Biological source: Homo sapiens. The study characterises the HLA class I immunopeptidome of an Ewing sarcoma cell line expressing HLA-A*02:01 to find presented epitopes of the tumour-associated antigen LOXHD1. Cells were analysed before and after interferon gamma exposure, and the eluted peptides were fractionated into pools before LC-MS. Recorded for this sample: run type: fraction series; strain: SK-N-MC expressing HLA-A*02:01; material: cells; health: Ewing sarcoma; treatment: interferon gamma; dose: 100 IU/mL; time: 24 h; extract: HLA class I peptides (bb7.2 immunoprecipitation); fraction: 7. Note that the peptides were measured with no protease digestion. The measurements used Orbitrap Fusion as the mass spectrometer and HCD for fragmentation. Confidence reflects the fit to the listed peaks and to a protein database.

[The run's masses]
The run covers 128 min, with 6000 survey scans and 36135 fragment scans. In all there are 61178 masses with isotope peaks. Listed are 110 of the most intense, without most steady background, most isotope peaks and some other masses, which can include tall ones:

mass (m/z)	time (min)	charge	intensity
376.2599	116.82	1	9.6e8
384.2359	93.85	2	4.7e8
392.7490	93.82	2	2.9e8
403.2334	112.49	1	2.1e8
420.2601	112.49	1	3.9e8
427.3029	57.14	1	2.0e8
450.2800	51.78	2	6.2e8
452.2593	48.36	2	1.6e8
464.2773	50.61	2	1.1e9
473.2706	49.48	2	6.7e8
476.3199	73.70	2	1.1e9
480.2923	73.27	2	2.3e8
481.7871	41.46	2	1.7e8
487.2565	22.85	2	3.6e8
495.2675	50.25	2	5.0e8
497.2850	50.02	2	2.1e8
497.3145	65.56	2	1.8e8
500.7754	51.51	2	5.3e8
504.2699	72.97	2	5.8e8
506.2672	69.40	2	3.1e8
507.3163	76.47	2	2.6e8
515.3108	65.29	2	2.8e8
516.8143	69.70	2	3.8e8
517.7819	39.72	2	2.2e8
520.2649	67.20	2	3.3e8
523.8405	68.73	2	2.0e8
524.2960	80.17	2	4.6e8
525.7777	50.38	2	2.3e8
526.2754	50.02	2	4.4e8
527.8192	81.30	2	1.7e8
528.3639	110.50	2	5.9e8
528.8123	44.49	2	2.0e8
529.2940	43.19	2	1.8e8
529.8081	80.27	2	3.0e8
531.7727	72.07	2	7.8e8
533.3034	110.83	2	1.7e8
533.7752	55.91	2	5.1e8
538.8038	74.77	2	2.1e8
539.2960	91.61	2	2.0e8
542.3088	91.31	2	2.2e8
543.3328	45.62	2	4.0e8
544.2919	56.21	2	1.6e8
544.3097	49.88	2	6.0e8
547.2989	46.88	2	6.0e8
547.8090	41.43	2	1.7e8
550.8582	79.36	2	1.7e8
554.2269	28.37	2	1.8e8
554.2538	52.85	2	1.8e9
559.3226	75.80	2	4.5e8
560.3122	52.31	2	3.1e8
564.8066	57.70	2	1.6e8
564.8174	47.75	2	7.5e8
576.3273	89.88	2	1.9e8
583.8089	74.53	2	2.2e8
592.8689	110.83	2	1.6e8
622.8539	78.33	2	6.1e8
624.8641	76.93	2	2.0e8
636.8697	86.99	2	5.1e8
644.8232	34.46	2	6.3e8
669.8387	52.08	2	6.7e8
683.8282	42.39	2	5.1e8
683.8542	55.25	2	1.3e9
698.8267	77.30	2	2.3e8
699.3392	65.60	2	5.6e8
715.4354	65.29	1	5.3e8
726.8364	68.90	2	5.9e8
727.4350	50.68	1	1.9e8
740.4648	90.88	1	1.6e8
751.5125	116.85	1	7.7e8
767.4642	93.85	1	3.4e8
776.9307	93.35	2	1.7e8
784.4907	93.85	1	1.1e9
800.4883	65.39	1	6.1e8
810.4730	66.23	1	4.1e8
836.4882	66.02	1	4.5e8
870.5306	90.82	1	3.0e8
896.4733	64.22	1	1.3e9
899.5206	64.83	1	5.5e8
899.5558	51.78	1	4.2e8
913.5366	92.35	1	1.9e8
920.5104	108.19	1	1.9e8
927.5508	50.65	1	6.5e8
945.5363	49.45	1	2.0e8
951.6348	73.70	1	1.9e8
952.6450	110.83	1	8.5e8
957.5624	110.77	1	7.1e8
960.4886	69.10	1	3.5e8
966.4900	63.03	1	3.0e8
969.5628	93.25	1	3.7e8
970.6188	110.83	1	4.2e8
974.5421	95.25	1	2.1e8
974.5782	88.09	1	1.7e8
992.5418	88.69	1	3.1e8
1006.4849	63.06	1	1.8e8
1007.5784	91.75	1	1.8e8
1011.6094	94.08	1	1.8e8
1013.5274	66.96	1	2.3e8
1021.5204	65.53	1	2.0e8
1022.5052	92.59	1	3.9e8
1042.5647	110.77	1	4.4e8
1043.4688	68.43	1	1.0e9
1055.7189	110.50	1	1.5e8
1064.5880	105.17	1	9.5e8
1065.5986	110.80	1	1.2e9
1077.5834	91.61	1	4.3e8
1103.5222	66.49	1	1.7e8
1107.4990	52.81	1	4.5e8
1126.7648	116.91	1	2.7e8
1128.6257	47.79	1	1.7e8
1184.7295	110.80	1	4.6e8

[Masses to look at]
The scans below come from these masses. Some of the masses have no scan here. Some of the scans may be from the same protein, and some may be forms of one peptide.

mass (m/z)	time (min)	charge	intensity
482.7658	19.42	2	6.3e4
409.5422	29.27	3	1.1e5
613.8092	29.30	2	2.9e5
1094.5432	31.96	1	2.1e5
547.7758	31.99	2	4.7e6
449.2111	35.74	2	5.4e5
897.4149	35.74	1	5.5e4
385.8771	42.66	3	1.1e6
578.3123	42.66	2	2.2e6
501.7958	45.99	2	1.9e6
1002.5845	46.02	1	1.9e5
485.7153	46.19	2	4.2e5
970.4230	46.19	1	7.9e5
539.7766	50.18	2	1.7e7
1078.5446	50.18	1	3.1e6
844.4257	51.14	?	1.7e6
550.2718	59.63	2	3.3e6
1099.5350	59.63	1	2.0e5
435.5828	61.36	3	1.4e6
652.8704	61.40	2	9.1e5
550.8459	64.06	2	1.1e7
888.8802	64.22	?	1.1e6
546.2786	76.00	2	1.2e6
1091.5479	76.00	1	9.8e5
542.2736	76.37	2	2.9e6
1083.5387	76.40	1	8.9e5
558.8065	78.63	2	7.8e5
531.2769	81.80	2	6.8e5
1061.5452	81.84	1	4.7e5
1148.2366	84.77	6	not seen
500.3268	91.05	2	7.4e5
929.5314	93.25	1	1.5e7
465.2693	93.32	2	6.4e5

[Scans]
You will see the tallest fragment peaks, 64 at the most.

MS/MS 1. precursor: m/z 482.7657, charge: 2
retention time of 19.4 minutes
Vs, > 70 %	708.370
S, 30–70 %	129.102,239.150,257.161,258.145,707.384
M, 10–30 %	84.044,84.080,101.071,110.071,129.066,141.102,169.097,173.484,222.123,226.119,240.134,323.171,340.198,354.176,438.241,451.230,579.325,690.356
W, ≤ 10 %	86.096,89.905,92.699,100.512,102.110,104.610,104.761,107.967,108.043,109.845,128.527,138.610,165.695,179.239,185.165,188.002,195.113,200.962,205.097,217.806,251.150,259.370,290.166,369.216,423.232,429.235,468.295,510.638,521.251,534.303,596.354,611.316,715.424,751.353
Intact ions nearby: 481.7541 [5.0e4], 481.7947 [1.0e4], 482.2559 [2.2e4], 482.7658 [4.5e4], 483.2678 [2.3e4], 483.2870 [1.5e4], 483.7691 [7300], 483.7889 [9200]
Fragment matches: 258.145 y3, 611.316 y6, 708.370 y7, 257.161 b2, 579.325 b5, 290.166 b5^2, 707.384 b6, 438.241 b8^2, 239.150 b2-18, 240.134 b2-17, 690.356 b6-17, 429.235 b8-18^2, 141.102 int. PA-28, 169.097 int. PA, 195.113 int. PP, 226.119 int. QP, 323.171 int. QPP, 354.176 int. PQQ, 451.230 int. QPPQ, 84.044 Imm-Q-17, 84.080 Imm-K-17, 101.071 Imm-Q
Candidate sequences:
* KQPPQQPAA (prob. 98%)
From: Coiled-coil domain-containing protein 86 (CCDC86, Q9H6F5)

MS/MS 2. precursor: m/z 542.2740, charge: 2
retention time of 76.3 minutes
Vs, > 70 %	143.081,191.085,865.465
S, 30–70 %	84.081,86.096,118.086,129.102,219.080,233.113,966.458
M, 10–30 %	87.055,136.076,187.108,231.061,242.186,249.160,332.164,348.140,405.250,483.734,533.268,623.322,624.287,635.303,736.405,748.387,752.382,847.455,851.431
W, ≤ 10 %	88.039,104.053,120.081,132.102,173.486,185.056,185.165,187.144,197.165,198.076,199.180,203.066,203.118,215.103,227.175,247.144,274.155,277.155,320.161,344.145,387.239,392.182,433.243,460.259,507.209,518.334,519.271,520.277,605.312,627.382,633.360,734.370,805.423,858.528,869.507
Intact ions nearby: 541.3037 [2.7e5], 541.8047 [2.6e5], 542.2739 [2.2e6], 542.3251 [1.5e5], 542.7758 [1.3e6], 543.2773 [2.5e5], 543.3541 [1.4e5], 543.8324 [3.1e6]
Fragment matches: 118.086 y1, 233.113 y2, 348.140 y3, 624.287 y5, 752.382 y6, 865.465 y7, 219.080 b2, 332.164 b3, 460.259 b4, 623.322 b5, 736.405 b6, 851.431 b7, 966.458 b8, 483.734 b8^2, 215.103 y2-18, 734.370 y6-18, 847.455 y7-18, 605.312 b5-18, 191.085 a2, 533.268 precursor-18^2, 203.066 int. DD-28, 231.061 int. DD, 242.186 int. LK, 249.160 int. YL-28, 277.155 int. YL, 344.145 int. LDD, 392.182 int. YLD, 405.250 int. LKY, 507.209 int. YLDD, 518.334 int. LKYL, 520.277 int. KYLD, 84.081 Imm-K-17, 86.096 Imm-L/I, 88.039 Imm-D, 104.053 Imm-M, 136.076 Imm-Y
Candidate sequences:
* SMLKYLDDV (prob. 99%)
From: Scavenger receptor class A member 3 (SCARA3, Q6AZY7)

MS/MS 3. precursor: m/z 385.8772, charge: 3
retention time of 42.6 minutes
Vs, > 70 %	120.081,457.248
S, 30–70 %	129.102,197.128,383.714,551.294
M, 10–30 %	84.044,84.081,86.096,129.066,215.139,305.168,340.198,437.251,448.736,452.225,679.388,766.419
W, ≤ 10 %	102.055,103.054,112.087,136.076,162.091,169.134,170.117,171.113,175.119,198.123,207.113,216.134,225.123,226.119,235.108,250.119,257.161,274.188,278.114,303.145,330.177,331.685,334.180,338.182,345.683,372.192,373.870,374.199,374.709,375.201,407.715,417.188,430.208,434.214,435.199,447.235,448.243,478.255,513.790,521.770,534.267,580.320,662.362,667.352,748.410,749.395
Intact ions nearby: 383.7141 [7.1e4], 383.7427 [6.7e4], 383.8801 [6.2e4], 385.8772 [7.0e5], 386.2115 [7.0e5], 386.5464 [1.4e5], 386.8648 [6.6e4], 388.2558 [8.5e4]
Fragment matches: 274.188 y2, 437.251 y3, 551.294 y4, 679.388 y5, 340.198 y5^2, 766.419 y6, 383.714 y6^2, 457.248 y7^2, 305.168 y7^3, 513.790 y8^2, 257.161 y2-17, 534.267 y4-17, 662.362 y5-17, 331.685 y5-17^2, 748.410 y6-18, 749.395 y6-17, 374.709 y6-18^2, 375.201 y6-17^2, 448.243 y7-18^2, 448.736 y7-17^2, 225.123 b2-18, 372.192 b3-18, 102.055 a1, 215.139 a2, 198.123 int. SK-18, 207.113 int. FS-28, 216.134 int. SK, 235.108 int. FS, 250.119 int. NY-28, 278.114 int. NY, 330.177 int. SKN, 434.214 int. NYR, 84.044 Imm-E-18, 84.081 Imm-K-17, 86.096 Imm-L/I, 112.087 Imm-R-17, 120.081 Imm-F, 136.076 Imm-Y
Candidate sequences:
* EIFSKNYRV (prob. 99%)
From: DNA-directed RNA polymerase III subunit RPC5 (POLR3E, Q9NVU0)

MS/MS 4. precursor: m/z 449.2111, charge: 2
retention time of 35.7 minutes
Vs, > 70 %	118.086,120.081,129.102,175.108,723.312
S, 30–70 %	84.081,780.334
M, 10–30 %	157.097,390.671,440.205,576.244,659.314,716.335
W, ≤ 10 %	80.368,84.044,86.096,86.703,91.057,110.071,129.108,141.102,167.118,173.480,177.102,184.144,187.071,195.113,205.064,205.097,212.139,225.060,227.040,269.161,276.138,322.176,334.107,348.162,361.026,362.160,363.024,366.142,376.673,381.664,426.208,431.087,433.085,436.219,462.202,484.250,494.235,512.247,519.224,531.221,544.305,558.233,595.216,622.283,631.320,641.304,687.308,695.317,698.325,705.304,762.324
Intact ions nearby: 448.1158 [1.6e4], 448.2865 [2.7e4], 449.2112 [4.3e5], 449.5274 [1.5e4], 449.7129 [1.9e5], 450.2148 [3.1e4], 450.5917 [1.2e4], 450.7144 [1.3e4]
Fragment matches: 118.086 y1, 175.108 y2, 322.176 y3, 436.219 y5, 622.283 y7, 276.138 b2, 462.202 b4, 519.224 b5, 576.244 b6, 723.312 b7, 362.160 b7^2, 780.334 b8, 390.671 b8^2, 157.097 y2-18, 212.139 b2-64, 269.161 b3-64, 512.247 b6-64, 558.233 b6-18, 659.314 b7-64, 705.304 b7-18, 716.335 b8-64, 762.324 b8-18, 381.664 b8-18^2, 695.317 a7, 440.205 precursor-18^2, 177.102 int. GF-28, 187.071 int. GE, 205.064 int. M[+15.9949]G, 205.097 int. GF, 334.107 int. M[+15.9949]GE, 84.044 Imm-E-18, 84.081 Imm-K-17, 120.081 Imm-F
Candidate sequences:
* KM[+15.9949]GEGGFGV (prob. 99%)
From: Interleukin-1 receptor-associated kinase 4 (IRAK4, Q9NWZ3)

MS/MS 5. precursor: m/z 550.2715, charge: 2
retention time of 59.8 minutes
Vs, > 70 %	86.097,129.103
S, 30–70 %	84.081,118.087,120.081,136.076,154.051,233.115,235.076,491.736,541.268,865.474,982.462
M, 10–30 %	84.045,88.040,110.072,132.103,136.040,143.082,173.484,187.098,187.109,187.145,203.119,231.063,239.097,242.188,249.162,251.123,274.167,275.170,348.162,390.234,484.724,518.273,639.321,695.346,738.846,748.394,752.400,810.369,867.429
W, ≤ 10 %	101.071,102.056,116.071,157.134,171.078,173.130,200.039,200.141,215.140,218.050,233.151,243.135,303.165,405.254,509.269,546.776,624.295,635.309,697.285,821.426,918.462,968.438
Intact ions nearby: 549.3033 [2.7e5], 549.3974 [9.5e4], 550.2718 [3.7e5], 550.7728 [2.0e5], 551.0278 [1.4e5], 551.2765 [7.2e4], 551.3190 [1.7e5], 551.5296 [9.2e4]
Against scan 2, the neutral mass is about 15.99 Da heavier. Shared peaks include scan 2's y1, y2, y5 and y7. Shifted by that mass: that scan's b2 to 235.076, b3 to 348.162, b5 to 639.321, b6 to 752.400, b7 to 867.429.
Fragment matches: 118.087 y1, 233.115 y2, 624.295 y5, 865.474 y7, 235.076 b2, 348.162 b3, 639.321 b5, 752.400 b6, 867.429 b7, 982.462 b8, 491.736 b8^2, 171.078 b2-64, 918.462 b8-64, 518.273 precursor-64^2, 541.268 precursor-18^2, 405.254 int. LKY, 84.081 Imm-K-17, 86.097 Imm-L/I, 88.040 Imm-D, 136.076 Imm-Y
Candidate sequences:
* SM[+15.9949]LKYLDDV (prob. 99%)
From: Scavenger receptor class A member 3 (SCARA3, Q6AZY7)

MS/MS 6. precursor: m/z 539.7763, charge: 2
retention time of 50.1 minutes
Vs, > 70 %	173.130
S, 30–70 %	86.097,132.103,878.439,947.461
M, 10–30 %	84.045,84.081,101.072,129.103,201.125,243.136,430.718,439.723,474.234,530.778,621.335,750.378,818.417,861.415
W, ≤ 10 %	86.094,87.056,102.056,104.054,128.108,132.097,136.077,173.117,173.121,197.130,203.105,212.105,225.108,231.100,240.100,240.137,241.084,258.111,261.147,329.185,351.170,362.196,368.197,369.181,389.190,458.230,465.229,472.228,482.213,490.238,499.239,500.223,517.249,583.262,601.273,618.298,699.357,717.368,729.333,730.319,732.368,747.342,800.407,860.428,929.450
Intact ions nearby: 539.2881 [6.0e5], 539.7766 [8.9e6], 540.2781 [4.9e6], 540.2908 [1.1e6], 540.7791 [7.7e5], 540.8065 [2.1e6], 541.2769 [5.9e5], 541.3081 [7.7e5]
Fragment matches: 132.103 y1, 261.147 y2, 362.196 y3, 621.335 y5, 750.378 y6, 878.439 y7, 439.723 y7^2, 201.125 b2, 329.185 b3, 458.230 b4, 717.368 b6, 818.417 b7, 947.461 b8, 474.234 b8^2, 243.136 y2-18, 732.368 y6-18, 860.428 y7-18, 861.415 y7-17, 430.718 y7-18^2, 699.357 b6-18, 800.407 b7-18, 929.450 b8-18, 465.229 b8-18^2, 173.130 a2, 530.778 precursor-18^2, 203.105 int. TE-28, 231.100 int. TE, 240.100 int. QE-18, 258.111 int. QE, 389.190 int. EKM, 490.238 int. EKMT, 517.249 int. QEKM, 84.045 Imm-E-18, 84.081 Imm-K-17, 86.097 Imm-L/I, 101.072 Imm-Q, 102.056 Imm-E, 104.054 Imm-M
Candidate sequences:
* SLQEKMTEI (prob. 99%)
From: Nuclear GTPase SLIP-GC (NUGGC, Q68CJ6)

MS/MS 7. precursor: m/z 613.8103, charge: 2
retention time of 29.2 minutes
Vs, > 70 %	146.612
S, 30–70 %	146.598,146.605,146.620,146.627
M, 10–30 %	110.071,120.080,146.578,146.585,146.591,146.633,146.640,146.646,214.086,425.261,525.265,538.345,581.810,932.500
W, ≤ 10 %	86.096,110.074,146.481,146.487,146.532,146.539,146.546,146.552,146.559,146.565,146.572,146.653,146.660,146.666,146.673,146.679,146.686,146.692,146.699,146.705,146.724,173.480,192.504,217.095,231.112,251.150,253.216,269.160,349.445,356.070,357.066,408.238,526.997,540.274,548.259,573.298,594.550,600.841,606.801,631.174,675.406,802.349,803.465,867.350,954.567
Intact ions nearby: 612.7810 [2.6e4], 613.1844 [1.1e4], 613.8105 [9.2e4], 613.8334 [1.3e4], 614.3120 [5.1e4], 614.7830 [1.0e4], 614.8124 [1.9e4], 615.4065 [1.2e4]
Fragment matches: 269.160 y2, 425.261 y3, 538.345 y4, 675.406 y5, 803.465 y6, 932.500 y7, 540.274 y8^2, 802.349 b6, 548.259 b8^2, 251.150 y2-18, 408.238 y3-17, 231.112 b2-64, 581.810 precursor-64^2, 86.096 Imm-L/I, 110.071 Imm-H, 120.080 Imm-F
Candidate sequences:
* FM[+15.9949]EQHIRHL (prob. 99%)
From: Protein TALPID3 (KIAA0586, Q9BVV6)

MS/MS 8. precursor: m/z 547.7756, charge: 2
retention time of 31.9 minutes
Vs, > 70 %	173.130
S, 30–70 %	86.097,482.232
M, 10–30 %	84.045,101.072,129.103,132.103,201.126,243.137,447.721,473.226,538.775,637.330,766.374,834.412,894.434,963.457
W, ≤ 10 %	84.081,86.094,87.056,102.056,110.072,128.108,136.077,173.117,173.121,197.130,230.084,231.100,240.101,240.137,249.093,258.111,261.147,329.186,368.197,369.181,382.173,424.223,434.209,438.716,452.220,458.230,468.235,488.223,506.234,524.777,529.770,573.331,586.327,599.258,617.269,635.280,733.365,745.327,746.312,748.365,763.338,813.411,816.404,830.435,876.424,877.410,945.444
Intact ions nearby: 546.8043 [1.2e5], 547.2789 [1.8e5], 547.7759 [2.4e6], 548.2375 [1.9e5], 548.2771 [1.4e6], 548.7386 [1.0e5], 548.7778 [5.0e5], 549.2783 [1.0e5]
Against scan 6, the neutral mass is about 16.00 Da heavier. The peaks in common include scan 6's b2, b3, b4, y1 and y2. Shifted by that mass, divided by the ion's charge: scan 6's b6 to 733.365, b7 to 834.412, b8 to 963.457, b8^2 to 482.232, y5 to 637.330.
Fragment matches: 132.103 y1, 261.147 y2, 637.330 y5, 766.374 y6, 894.434 y7, 447.721 y7^2, 201.126 b2, 329.186 b3, 458.230 b4, 586.327 b5, 733.365 b6, 834.412 b7, 963.457 b8, 482.232 b8^2, 243.137 y2-18, 573.331 y5-64, 748.365 y6-18, 830.435 y7-64, 876.424 y7-18, 877.410 y7-17, 438.716 y7-18^2, 816.404 b7-18, 945.444 b8-18, 473.226 b8-18^2, 173.130 a2, 538.775 precursor-18^2, 231.100 int. TE, 240.101 int. QE-18, 249.093 int. M[+15.9949]T, 258.111 int. QE, 506.234 int. EKM[+15.9949]T, 84.045 Imm-E-18, 84.081 Imm-K-17, 86.097 Imm-L/I, 101.072 Imm-Q, 102.056 Imm-E
Candidate sequences:
* SLQEKM[+15.9949]TEI (prob. 99%)
From: Nuclear GTPase SLIP-GC (NUGGC, Q68CJ6)

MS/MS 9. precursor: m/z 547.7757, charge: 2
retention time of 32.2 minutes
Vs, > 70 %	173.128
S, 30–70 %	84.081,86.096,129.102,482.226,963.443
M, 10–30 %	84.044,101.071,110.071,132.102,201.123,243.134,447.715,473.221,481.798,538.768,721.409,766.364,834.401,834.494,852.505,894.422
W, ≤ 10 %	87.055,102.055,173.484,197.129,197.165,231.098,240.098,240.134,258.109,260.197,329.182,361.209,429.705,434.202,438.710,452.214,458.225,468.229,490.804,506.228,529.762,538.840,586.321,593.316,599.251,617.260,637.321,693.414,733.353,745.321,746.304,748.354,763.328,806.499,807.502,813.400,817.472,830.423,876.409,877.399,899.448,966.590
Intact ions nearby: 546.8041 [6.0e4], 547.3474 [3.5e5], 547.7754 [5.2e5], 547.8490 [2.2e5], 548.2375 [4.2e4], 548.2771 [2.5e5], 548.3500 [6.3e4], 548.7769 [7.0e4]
The same precursor as scan 8 and at about the same time. Recurring here: that scan's b7, b8, b8^2, y1, y5, y6, y7 and y7^2.
Fragment matches: 132.102 y1, 637.321 y5, 766.364 y6, 894.422 y7, 447.715 y7^2, 201.123 b2, 329.182 b3, 458.225 b4, 586.321 b5, 733.353 b6, 834.401 b7, 963.443 b8, 482.226 b8^2, 243.134 y2-18, 748.354 y6-18, 830.423 y7-64, 876.409 y7-18, 877.399 y7-17, 438.710 y7-18^2, 899.448 b8-64, 473.221 b8-18^2, 173.128 a2, 538.768 precursor-18^2, 231.098 int. TE, 240.098 int. QE-18, 258.109 int. QE, 506.228 int. EKM[+15.9949]T, 84.044 Imm-E-18, 84.081 Imm-K-17, 86.096 Imm-L/I, 101.071 Imm-Q, 102.055 Imm-E
Candidate sequences:
* SLQEKM[+15.9949]TEI (prob. 99%)
From: Nuclear GTPase SLIP-GC (NUGGC, Q68CJ6)

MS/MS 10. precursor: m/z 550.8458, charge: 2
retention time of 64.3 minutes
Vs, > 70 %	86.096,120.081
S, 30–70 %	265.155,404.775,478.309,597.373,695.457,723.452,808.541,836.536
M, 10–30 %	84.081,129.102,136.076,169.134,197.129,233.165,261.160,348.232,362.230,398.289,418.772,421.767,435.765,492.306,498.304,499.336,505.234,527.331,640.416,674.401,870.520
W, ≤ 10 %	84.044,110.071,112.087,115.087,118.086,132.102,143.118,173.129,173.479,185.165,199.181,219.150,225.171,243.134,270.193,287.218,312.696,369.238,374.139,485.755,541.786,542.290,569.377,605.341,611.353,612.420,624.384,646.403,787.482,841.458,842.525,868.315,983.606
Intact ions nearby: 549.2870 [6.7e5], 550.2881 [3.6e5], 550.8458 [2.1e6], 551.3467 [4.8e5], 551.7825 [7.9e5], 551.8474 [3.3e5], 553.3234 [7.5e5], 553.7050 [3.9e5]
Fragment matches: 118.086 y1, 265.155 y2, 270.193 b2, 398.289 b3, 527.331 b4, 624.384 b5, 312.696 b5^2, 723.452 b6, 362.230 b6^2, 836.536 b7, 418.772 b7^2, 983.606 b8, 492.306 b8^2, 499.336 a4, 695.457 a6, 808.541 a7, 169.134 int. PV-28, 197.129 int. PV, 233.165 int. LF-28, 261.160 int. LF, 84.044 Imm-E-18, 84.081 Imm-K-17, 86.096 Imm-L/I, 112.087 Imm-R-17, 120.081 Imm-F
Candidate sequences:
* RLKEPVLFV (prob. 99%)
From: Testis-expressed protein 30 (TEX30, Q5JUR7)
Apparently also in the isolation window: RLVEVPM[+15.9949]EL [z=2] - 132.102 y1, 498.304 b4, 505.234 y4, 597.373 b5, 841.458 b7

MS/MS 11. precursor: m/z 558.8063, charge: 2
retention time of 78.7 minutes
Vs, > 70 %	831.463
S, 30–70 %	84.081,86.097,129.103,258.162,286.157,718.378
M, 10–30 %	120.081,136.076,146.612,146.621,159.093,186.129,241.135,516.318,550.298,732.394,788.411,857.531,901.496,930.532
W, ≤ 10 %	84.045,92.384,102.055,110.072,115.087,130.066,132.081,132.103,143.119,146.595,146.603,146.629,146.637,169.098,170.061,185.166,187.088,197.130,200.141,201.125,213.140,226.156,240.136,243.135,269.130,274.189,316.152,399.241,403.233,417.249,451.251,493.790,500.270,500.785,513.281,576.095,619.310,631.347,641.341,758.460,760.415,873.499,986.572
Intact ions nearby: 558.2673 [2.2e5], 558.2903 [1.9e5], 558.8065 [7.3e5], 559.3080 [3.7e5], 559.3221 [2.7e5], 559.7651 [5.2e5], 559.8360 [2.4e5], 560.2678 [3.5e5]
Fragment matches: 274.189 y2, 403.233 y3, 516.318 y4, 631.347 y5, 718.378 y6, 831.463 y7, 930.532 y8, 286.157 b2, 399.241 b3, 500.270 b8^2, 258.162 a2, 550.298 precursor-17^2, 201.125 int. IS, 243.135 int. IE, 316.152 int. ISD, 84.045 Imm-E-18, 86.097 Imm-L/I, 102.055 Imm-E, 159.093 Imm-W
Candidate sequences:
* WVISDIERV (prob. 99%)
From: Nuclear GTPase SLIP-GC (NUGGC, Q68CJ6)

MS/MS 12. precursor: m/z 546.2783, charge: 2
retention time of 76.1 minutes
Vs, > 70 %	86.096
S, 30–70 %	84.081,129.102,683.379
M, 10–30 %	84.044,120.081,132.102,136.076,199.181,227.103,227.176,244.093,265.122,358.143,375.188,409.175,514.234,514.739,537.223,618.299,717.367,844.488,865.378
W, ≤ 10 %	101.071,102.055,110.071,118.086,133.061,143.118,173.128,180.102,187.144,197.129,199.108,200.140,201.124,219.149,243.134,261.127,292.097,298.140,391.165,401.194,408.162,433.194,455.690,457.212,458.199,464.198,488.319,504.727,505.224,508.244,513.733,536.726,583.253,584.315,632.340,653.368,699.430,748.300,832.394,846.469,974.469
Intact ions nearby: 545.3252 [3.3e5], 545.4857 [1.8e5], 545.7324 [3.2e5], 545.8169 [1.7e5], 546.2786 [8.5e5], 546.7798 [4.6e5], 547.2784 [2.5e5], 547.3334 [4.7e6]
Fragment matches: 118.086 y1, 265.122 y2, 409.175 y4, 508.244 y5, 865.378 y8, 227.176 b2, 584.315 b5, 683.379 b6, 974.469 b9, 201.124 y2-64, 391.165 y4-18, 199.181 a2, 292.097 int. GSM[+15.9949], 358.143 int. PEM, 457.212 int. PEMV, 514.234 int. PEMVG, 84.044 Imm-E-18, 86.096 Imm-L/I, 102.055 Imm-E
Candidate sequences:
* ILPEMVGSM[+15.9949]V (prob. 99%)
From: Small ribosomal subunit protein uS19 (RPS15, P62841)

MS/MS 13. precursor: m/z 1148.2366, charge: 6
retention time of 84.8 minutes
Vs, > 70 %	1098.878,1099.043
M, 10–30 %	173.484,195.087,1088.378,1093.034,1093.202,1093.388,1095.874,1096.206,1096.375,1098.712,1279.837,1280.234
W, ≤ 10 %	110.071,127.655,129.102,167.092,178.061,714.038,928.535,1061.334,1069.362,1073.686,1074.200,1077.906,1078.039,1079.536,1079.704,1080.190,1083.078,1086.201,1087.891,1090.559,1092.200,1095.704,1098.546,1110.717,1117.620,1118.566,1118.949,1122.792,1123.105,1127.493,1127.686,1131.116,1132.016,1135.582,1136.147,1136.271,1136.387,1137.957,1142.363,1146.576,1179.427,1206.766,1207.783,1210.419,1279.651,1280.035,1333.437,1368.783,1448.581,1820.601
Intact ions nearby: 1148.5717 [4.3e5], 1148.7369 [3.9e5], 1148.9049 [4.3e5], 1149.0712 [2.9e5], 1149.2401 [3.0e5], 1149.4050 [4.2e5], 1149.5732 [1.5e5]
Fragment matches: -
Candidate sequences: unassigned

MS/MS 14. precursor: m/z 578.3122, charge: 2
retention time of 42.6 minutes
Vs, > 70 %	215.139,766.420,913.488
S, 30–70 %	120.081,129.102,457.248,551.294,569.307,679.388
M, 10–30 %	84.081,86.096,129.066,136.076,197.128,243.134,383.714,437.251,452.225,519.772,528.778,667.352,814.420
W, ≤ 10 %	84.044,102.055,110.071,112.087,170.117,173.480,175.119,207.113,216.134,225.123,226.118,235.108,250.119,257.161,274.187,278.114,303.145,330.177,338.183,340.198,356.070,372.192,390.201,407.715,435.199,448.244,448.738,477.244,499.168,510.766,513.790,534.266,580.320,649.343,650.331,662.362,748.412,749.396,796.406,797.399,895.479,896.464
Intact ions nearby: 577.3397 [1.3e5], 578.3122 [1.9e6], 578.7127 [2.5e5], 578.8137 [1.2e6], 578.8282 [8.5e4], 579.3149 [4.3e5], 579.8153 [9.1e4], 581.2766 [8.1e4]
The same neutral mass as scan 3, in a different charge state and at about the same time. Recurring here: that scan's y3, y4, y5, y5^2, y6, y6^2, y7^2 and y8^2.
Fragment matches: 274.187 y2, 437.251 y3, 551.294 y4, 679.388 y5, 340.198 y5^2, 766.420 y6, 383.714 y6^2, 913.488 y7, 457.248 y7^2, 513.790 y8^2, 243.134 b2, 390.201 b3, 519.772 b8^2, 257.161 y2-17, 534.266 y4-17, 662.362 y5-17, 748.412 y6-18, 749.396 y6-17, 895.479 y7-18, 896.464 y7-17, 448.244 y7-18^2, 448.738 y7-17^2, 225.123 b2-18, 372.192 b3-18, 510.766 b8-18^2, 102.055 a1, 215.139 a2, 569.307 precursor-18^2, 207.113 int. FS-28, 216.134 int. SK, 235.108 int. FS, 250.119 int. NY-28, 278.114 int. NY, 330.177 int. SKN, 477.244 int. FSKN, 84.044 Imm-E-18, 84.081 Imm-K-17, 86.096 Imm-L/I, 112.087 Imm-R-17, 120.081 Imm-F, 136.076 Imm-Y
Candidate sequences:
* EIFSKNYRV (prob. 99%)
From: DNA-directed RNA polymerase III subunit RPC5 (POLR3E, Q9NVU0)

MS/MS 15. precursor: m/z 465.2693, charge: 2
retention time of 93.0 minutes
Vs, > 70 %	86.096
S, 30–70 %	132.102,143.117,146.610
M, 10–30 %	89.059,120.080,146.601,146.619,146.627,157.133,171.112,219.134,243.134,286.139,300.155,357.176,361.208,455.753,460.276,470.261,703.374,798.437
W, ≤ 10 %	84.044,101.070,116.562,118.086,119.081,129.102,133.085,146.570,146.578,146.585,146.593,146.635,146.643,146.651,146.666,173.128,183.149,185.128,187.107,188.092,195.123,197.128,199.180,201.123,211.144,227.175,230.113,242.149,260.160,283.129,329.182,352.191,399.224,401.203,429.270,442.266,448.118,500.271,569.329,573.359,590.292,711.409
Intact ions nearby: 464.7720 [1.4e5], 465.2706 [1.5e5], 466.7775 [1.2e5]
Fragment matches: 132.102 y1, 260.160 y2, 361.208 y3, 460.276 y4, 573.359 y5, 171.112 b2, 286.139 b3, 357.176 b4, 470.261 b5, 569.329 b6, 798.437 b8, 242.149 y2-18, 243.134 y2-17, 442.266 y4-18, 143.117 a2, 329.182 a4, 157.133 int. AI-28, 173.128 int. VT-28, 185.128 int. AI, 201.123 int. VT, 230.113 int. TQ, 300.155 int. LDA, 399.224 int. DAIV, 84.044 Imm-Q-17, 86.096 Imm-L/I, 101.070 Imm-Q
Candidate sequences:
* GLDAIVTQL (prob. 98%)
From: E3 ubiquitin-protein ligase RNF115 (RNF115, Q9Y4L5)

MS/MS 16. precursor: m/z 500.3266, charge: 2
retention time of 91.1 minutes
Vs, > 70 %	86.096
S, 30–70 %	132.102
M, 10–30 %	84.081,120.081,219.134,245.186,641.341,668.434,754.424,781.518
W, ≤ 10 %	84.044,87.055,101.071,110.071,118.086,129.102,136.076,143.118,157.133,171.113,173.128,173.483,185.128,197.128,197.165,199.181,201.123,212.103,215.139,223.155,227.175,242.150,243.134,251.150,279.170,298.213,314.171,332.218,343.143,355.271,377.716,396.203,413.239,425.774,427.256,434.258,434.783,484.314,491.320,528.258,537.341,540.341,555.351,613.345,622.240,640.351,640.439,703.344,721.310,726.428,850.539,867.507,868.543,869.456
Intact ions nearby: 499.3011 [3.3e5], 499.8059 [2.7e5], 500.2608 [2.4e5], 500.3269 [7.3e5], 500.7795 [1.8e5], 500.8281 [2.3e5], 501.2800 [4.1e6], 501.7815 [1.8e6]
Fragment matches: 132.102 y1, 219.134 y2, 332.218 y3, 355.271 b3, 484.314 b4, 555.351 b5, 668.434 b6, 781.518 b7, 868.543 b8, 434.783 b8^2, 201.123 y2-18, 537.341 b5-18, 850.539 b8-18, 425.774 b8-18^2, 640.439 a6, 491.320 precursor-18^2, 157.133 int. AI-28, 185.128 int. AI, 199.181 int. LL-28, 215.139 int. LE-28, 227.175 int. LL, 243.134 int. LE, 298.213 int. AII, 314.171 int. LEA, 427.256 int. LLEA, 84.044 Imm-E-18, 84.081 Imm-K-17, 86.096 Imm-L/I
Candidate sequences:
* KLLEAIISL (prob. 98%)
From: U3 small nucleolar RNA-associated protein 14 homolog C (UTP14C, Q5TAP6)

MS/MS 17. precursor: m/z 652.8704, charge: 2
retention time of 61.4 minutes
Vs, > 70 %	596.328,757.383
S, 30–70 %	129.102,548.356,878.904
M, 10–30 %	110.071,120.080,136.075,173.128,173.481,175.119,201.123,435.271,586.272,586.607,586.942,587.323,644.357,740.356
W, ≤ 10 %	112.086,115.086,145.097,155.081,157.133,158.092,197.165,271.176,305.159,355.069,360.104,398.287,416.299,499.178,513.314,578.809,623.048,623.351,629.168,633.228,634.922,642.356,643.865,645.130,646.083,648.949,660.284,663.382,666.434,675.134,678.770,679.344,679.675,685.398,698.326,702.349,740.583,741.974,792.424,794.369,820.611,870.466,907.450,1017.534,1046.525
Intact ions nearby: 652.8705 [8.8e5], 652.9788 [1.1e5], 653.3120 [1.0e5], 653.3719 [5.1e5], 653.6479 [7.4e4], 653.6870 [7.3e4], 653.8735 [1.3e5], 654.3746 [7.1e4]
Fragment matches: 435.271 y3, 548.356 y4, 663.382 y5, 792.424 y6, 907.450 y7, 398.287 b3, 513.314 b4, 642.356 b5, 757.383 b6, 870.466 b7, 1017.534 b8, 587.323 b9^2, 271.176 y2-17, 1046.525 y8-17, 740.356 b6-17, 578.809 b9-17^2, 643.865 precursor-18^2, 644.357 precursor-17^2, 360.104 int. DED, 112.086 Imm-R-17, 120.080 Imm-F
Candidate sequences:
* KLRDEDLFRL (prob. 99%)
From: Testis-expressed protein 30 (TEX30, Q5JUR7)

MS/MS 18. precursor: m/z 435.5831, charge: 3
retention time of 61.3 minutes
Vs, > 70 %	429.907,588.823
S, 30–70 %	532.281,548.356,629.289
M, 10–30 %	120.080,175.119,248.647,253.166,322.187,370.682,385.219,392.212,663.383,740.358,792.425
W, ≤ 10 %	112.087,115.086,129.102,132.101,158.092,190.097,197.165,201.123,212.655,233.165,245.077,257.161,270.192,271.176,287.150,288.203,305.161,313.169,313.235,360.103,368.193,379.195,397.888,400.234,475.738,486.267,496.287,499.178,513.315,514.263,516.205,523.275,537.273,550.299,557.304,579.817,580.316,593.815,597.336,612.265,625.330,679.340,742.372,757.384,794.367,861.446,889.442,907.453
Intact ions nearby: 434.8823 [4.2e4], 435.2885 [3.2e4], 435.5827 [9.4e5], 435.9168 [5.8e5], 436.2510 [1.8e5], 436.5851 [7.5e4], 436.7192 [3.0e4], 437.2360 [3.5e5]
The same neutral mass as scan 17, at another charge and at about the same time. Shared peaks include that scan's b4, b6, y4, y5, y6 and y7.
Fragment matches: 132.101 y1, 288.203 y2, 548.356 y4, 663.383 y5, 792.425 y6, 907.453 y7, 532.281 y8^2, 588.823 y9^2, 513.315 b4, 257.161 b4^2, 757.384 b6, 379.195 b6^2, 270.192 y2-18, 271.176 y2-17, 889.442 y7-18, 523.275 y8-18^2, 579.817 y9-18^2, 496.287 b4-17, 248.647 b4-17^2, 625.330 b5-17, 313.169 b5-17^2, 740.358 b6-17, 370.682 b6-17^2, 429.907 precursor-17^3, 245.077 int. DE, 360.103 int. DED, 385.219 int. LRD, 514.263 int. LRDE, 516.205 int. RDED, 112.087 Imm-R-17, 120.080 Imm-F, 580.316 y9-18^2+i
Candidate sequences:
* KLRDEDLFRL (prob. 99%)
From: Testis-expressed protein 30 (TEX30, Q5JUR7)

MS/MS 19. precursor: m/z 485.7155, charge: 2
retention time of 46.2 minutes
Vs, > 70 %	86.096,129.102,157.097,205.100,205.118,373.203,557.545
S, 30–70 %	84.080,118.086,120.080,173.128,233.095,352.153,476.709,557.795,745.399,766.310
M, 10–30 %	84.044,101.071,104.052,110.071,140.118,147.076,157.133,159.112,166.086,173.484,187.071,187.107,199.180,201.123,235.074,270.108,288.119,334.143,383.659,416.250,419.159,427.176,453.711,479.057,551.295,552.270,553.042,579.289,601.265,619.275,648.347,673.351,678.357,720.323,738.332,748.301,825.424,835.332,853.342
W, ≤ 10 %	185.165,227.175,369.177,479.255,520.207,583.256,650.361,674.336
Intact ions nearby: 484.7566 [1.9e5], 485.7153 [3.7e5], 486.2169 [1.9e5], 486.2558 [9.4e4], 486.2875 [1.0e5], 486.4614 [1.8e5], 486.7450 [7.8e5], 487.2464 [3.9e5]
Fragment matches: 118.086 y1, 205.118 y2, 352.153 y3, 552.270 y5, 738.332 y7, 233.095 b2, 419.159 b4, 520.207 b5, 619.275 b6, 766.310 b7, 853.342 b8, 187.107 y2-18, 334.143 y3-18, 674.336 y7-64, 720.323 y7-18, 601.265 b6-18, 748.301 b7-18, 835.332 b8-18, 205.100 a2, 476.709 precursor-18^2, 270.108 int. GET-18, 288.119 int. GET, 84.044 Imm-E-18, 104.052 Imm-M
Candidate sequences:
* TMGETVM[+15.9949]SV (prob. 99%)
From: tRNA selenocysteine 1-associated protein 1 (TRNAU1AP, Q9NX07)

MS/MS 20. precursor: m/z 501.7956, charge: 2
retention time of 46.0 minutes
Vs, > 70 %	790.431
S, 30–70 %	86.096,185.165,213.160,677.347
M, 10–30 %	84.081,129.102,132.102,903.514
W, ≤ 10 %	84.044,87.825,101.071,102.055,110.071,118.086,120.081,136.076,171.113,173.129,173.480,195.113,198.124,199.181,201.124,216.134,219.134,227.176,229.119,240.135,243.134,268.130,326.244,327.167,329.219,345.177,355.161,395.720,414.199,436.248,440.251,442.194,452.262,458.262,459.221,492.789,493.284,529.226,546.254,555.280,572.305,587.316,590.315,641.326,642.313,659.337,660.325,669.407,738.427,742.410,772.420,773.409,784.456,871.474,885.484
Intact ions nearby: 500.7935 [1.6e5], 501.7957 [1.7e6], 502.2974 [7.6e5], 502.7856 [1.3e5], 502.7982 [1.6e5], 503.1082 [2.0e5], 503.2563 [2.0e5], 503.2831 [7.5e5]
Fragment matches: 132.102 y1, 219.134 y2, 590.315 y5, 677.347 y6, 790.431 y7, 395.720 y7^2, 903.514 y8, 452.262 y8^2, 213.160 b2, 326.244 b3, 784.456 b7, 436.248 b8^2, 201.124 y2-18, 572.305 y5-18, 659.337 y6-18, 660.325 y6-17, 772.420 y7-18, 773.409 y7-17, 185.165 a2, 492.789 precursor-18^2, 493.284 precursor-17^2, 198.124 int. SK-18, 199.181 int. LL-28, 216.134 int. SK, 227.176 int. LL, 327.167 int. SKE-18, 329.219 int. LSK, 345.177 int. SKE, 458.262 int. LSKE, 459.221 int. SKEN, 84.044 Imm-E-18, 84.081 Imm-K-17, 86.096 Imm-L/I, 102.055 Imm-E
Candidate sequences:
* VLLSKENSL (prob. 99%)
From: Protein TASOR 2 (TASOR2, Q5VWN6)

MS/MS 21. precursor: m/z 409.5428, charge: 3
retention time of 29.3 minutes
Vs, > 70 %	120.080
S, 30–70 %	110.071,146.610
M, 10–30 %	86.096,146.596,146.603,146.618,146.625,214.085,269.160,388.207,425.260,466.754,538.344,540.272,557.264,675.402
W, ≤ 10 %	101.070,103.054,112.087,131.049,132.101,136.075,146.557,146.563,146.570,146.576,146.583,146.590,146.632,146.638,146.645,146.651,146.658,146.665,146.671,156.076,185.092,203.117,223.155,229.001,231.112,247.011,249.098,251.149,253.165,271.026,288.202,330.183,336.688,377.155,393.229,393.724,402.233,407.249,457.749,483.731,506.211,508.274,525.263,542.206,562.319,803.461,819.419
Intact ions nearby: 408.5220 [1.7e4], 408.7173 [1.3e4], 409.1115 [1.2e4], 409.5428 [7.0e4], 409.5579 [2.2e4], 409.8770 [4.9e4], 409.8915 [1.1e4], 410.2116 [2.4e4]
Same neutral mass as scan 7, at another charge and at about the same time. The peaks in common include scan 7's y2, y3, y4, y5, y6 and y8^2.
Fragment matches: 132.101 y1, 269.160 y2, 425.260 y3, 538.344 y4, 675.402 y5, 803.461 y6, 402.233 y6^2, 466.754 y7^2, 540.272 y8^2, 251.149 y2-18, 407.249 y3-18, 393.724 y6-17^2, 457.749 y7-18^2, 508.274 y8-64^2, 231.112 b2-64, 388.207 precursor-64^3, 86.096 Imm-L/I, 101.070 Imm-Q, 110.071 Imm-H, 112.087 Imm-R-17, 120.080 Imm-F
Candidate sequences:
* FM[+15.9949]EQHIRHL (prob. 99%)
From: Protein TALPID3 (KIAA0586, Q9BVV6)

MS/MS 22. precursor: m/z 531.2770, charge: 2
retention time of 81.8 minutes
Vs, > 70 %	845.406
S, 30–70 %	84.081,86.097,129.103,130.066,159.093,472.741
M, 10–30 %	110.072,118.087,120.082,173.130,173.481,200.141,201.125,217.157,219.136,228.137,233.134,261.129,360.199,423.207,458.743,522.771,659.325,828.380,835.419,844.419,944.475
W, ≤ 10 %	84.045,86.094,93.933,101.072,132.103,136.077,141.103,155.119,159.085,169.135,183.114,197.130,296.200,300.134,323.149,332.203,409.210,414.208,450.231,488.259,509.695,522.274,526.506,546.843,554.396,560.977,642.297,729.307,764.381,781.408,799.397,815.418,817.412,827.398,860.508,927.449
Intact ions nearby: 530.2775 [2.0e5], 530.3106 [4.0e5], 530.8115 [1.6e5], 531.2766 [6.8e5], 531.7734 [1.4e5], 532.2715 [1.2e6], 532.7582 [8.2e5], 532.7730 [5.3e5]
Fragment matches: 118.087 y1, 217.157 y2, 261.129 b2, 360.199 b3, 488.259 b4, 659.325 b6, 845.406 b7, 944.475 b8, 197.130 b2-64, 296.200 b3-64, 642.297 b6-17, 781.408 b7-64, 827.398 b7-18, 828.380 b7-17, 927.449 b8-17, 233.134 a2, 332.203 a3, 817.412 a7, 522.274 precursor-18^2, 522.771 precursor-17^2, 200.141 int. VQ-28, 228.137 int. VQ, 300.134 int. QGN, 84.045 Imm-Q-17, 86.097 Imm-L/I, 101.072 Imm-Q, 159.093 Imm-W
Candidate sequences:
* M[+15.9949]LVQGNWVV (prob. 99%)
From: DNA-directed RNA polymerase III subunit RPC5 (POLR3E, Q9NVU0)

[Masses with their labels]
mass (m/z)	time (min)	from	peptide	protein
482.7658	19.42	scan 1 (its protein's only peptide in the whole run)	KQPPQQPAA	CCDC86 (rests on one peptide)
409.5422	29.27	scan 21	FM[+15.9949]EQHIRHL	KIAA0586
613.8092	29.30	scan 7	FM[+15.9949]EQHIRHL	KIAA0586
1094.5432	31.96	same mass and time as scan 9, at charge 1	SLQEKM[+15.9949]TEI	NUGGC
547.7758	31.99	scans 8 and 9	SLQEKM[+15.9949]TEI	NUGGC
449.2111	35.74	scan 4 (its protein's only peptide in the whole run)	KM[+15.9949]GEGGFGV	IRAK4 (rests on one peptide)
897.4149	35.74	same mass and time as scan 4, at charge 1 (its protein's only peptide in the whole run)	KM[+15.9949]GEGGFGV	IRAK4 (rests on one peptide)
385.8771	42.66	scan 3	EIFSKNYRV	POLR3E
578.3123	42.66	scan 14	EIFSKNYRV	POLR3E
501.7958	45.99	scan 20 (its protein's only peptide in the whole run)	VLLSKENSL	TASOR2 (rests on one peptide)
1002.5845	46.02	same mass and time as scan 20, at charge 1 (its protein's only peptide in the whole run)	VLLSKENSL	TASOR2 (rests on one peptide)
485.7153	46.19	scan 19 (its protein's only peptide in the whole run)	TMGETVM[+15.9949]SV	TRNAU1AP (rests on one peptide)
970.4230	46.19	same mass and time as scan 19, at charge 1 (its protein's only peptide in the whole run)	TMGETVM[+15.9949]SV	TRNAU1AP (rests on one peptide)
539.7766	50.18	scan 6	SLQEKMTEI	NUGGC
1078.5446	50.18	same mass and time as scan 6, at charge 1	SLQEKMTEI	NUGGC
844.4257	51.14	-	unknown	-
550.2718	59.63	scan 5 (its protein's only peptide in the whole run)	SM[+15.9949]LKYLDDV	SCARA3 (rests on one peptide)
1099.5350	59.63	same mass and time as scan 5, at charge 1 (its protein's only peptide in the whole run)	SM[+15.9949]LKYLDDV	SCARA3 (rests on one peptide)
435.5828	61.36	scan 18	KLRDEDLFRL	TEX30
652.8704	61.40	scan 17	KLRDEDLFRL	TEX30
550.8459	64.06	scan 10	RLKEPVLFV	TEX30
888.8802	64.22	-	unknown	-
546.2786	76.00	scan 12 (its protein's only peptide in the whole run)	ILPEMVGSM[+15.9949]V	RPS15 (rests on one peptide)
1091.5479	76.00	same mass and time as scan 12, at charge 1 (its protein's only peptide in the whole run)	ILPEMVGSM[+15.9949]V	RPS15 (rests on one peptide)
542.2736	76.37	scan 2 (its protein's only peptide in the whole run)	SMLKYLDDV	SCARA3 (rests on one peptide)
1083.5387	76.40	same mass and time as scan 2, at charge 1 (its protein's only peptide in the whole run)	SMLKYLDDV	SCARA3 (rests on one peptide)
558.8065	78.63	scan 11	WVISDIERV	NUGGC
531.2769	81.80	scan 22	M[+15.9949]LVQGNWVV	POLR3E
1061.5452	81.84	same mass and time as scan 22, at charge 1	M[+15.9949]LVQGNWVV	POLR3E
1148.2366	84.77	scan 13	unknown	-
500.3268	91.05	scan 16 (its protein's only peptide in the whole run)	KLLEAIISL	UTP14C (rests on one peptide)
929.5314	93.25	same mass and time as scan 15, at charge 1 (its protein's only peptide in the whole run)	GLDAIVTQL	RNF115 (rests on one peptide)
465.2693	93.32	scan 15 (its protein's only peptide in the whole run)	GLDAIVTQL	RNF115 (rests on one peptide)

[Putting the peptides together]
- Scans 3, 14 and 22: 2 peptides of DNA-directed RNA polymerase III subunit RPC5 (POLR3E, Q9NVU0). These scans cover residues 319-327 and 655-663 of its 708 residues.
- Scans 6, 8, 9 and 11: 2 peptides of Nuclear GTPase SLIP-GC (NUGGC, Q68CJ6). These scans cover residues 316-324 and 609-617 of its 796 residues.
- Scans 10, 17 and 18: 2 peptides of Testis-expressed protein 30 (TEX30, Q5JUR7). These scans cover residues 142-158 of its 227 residues.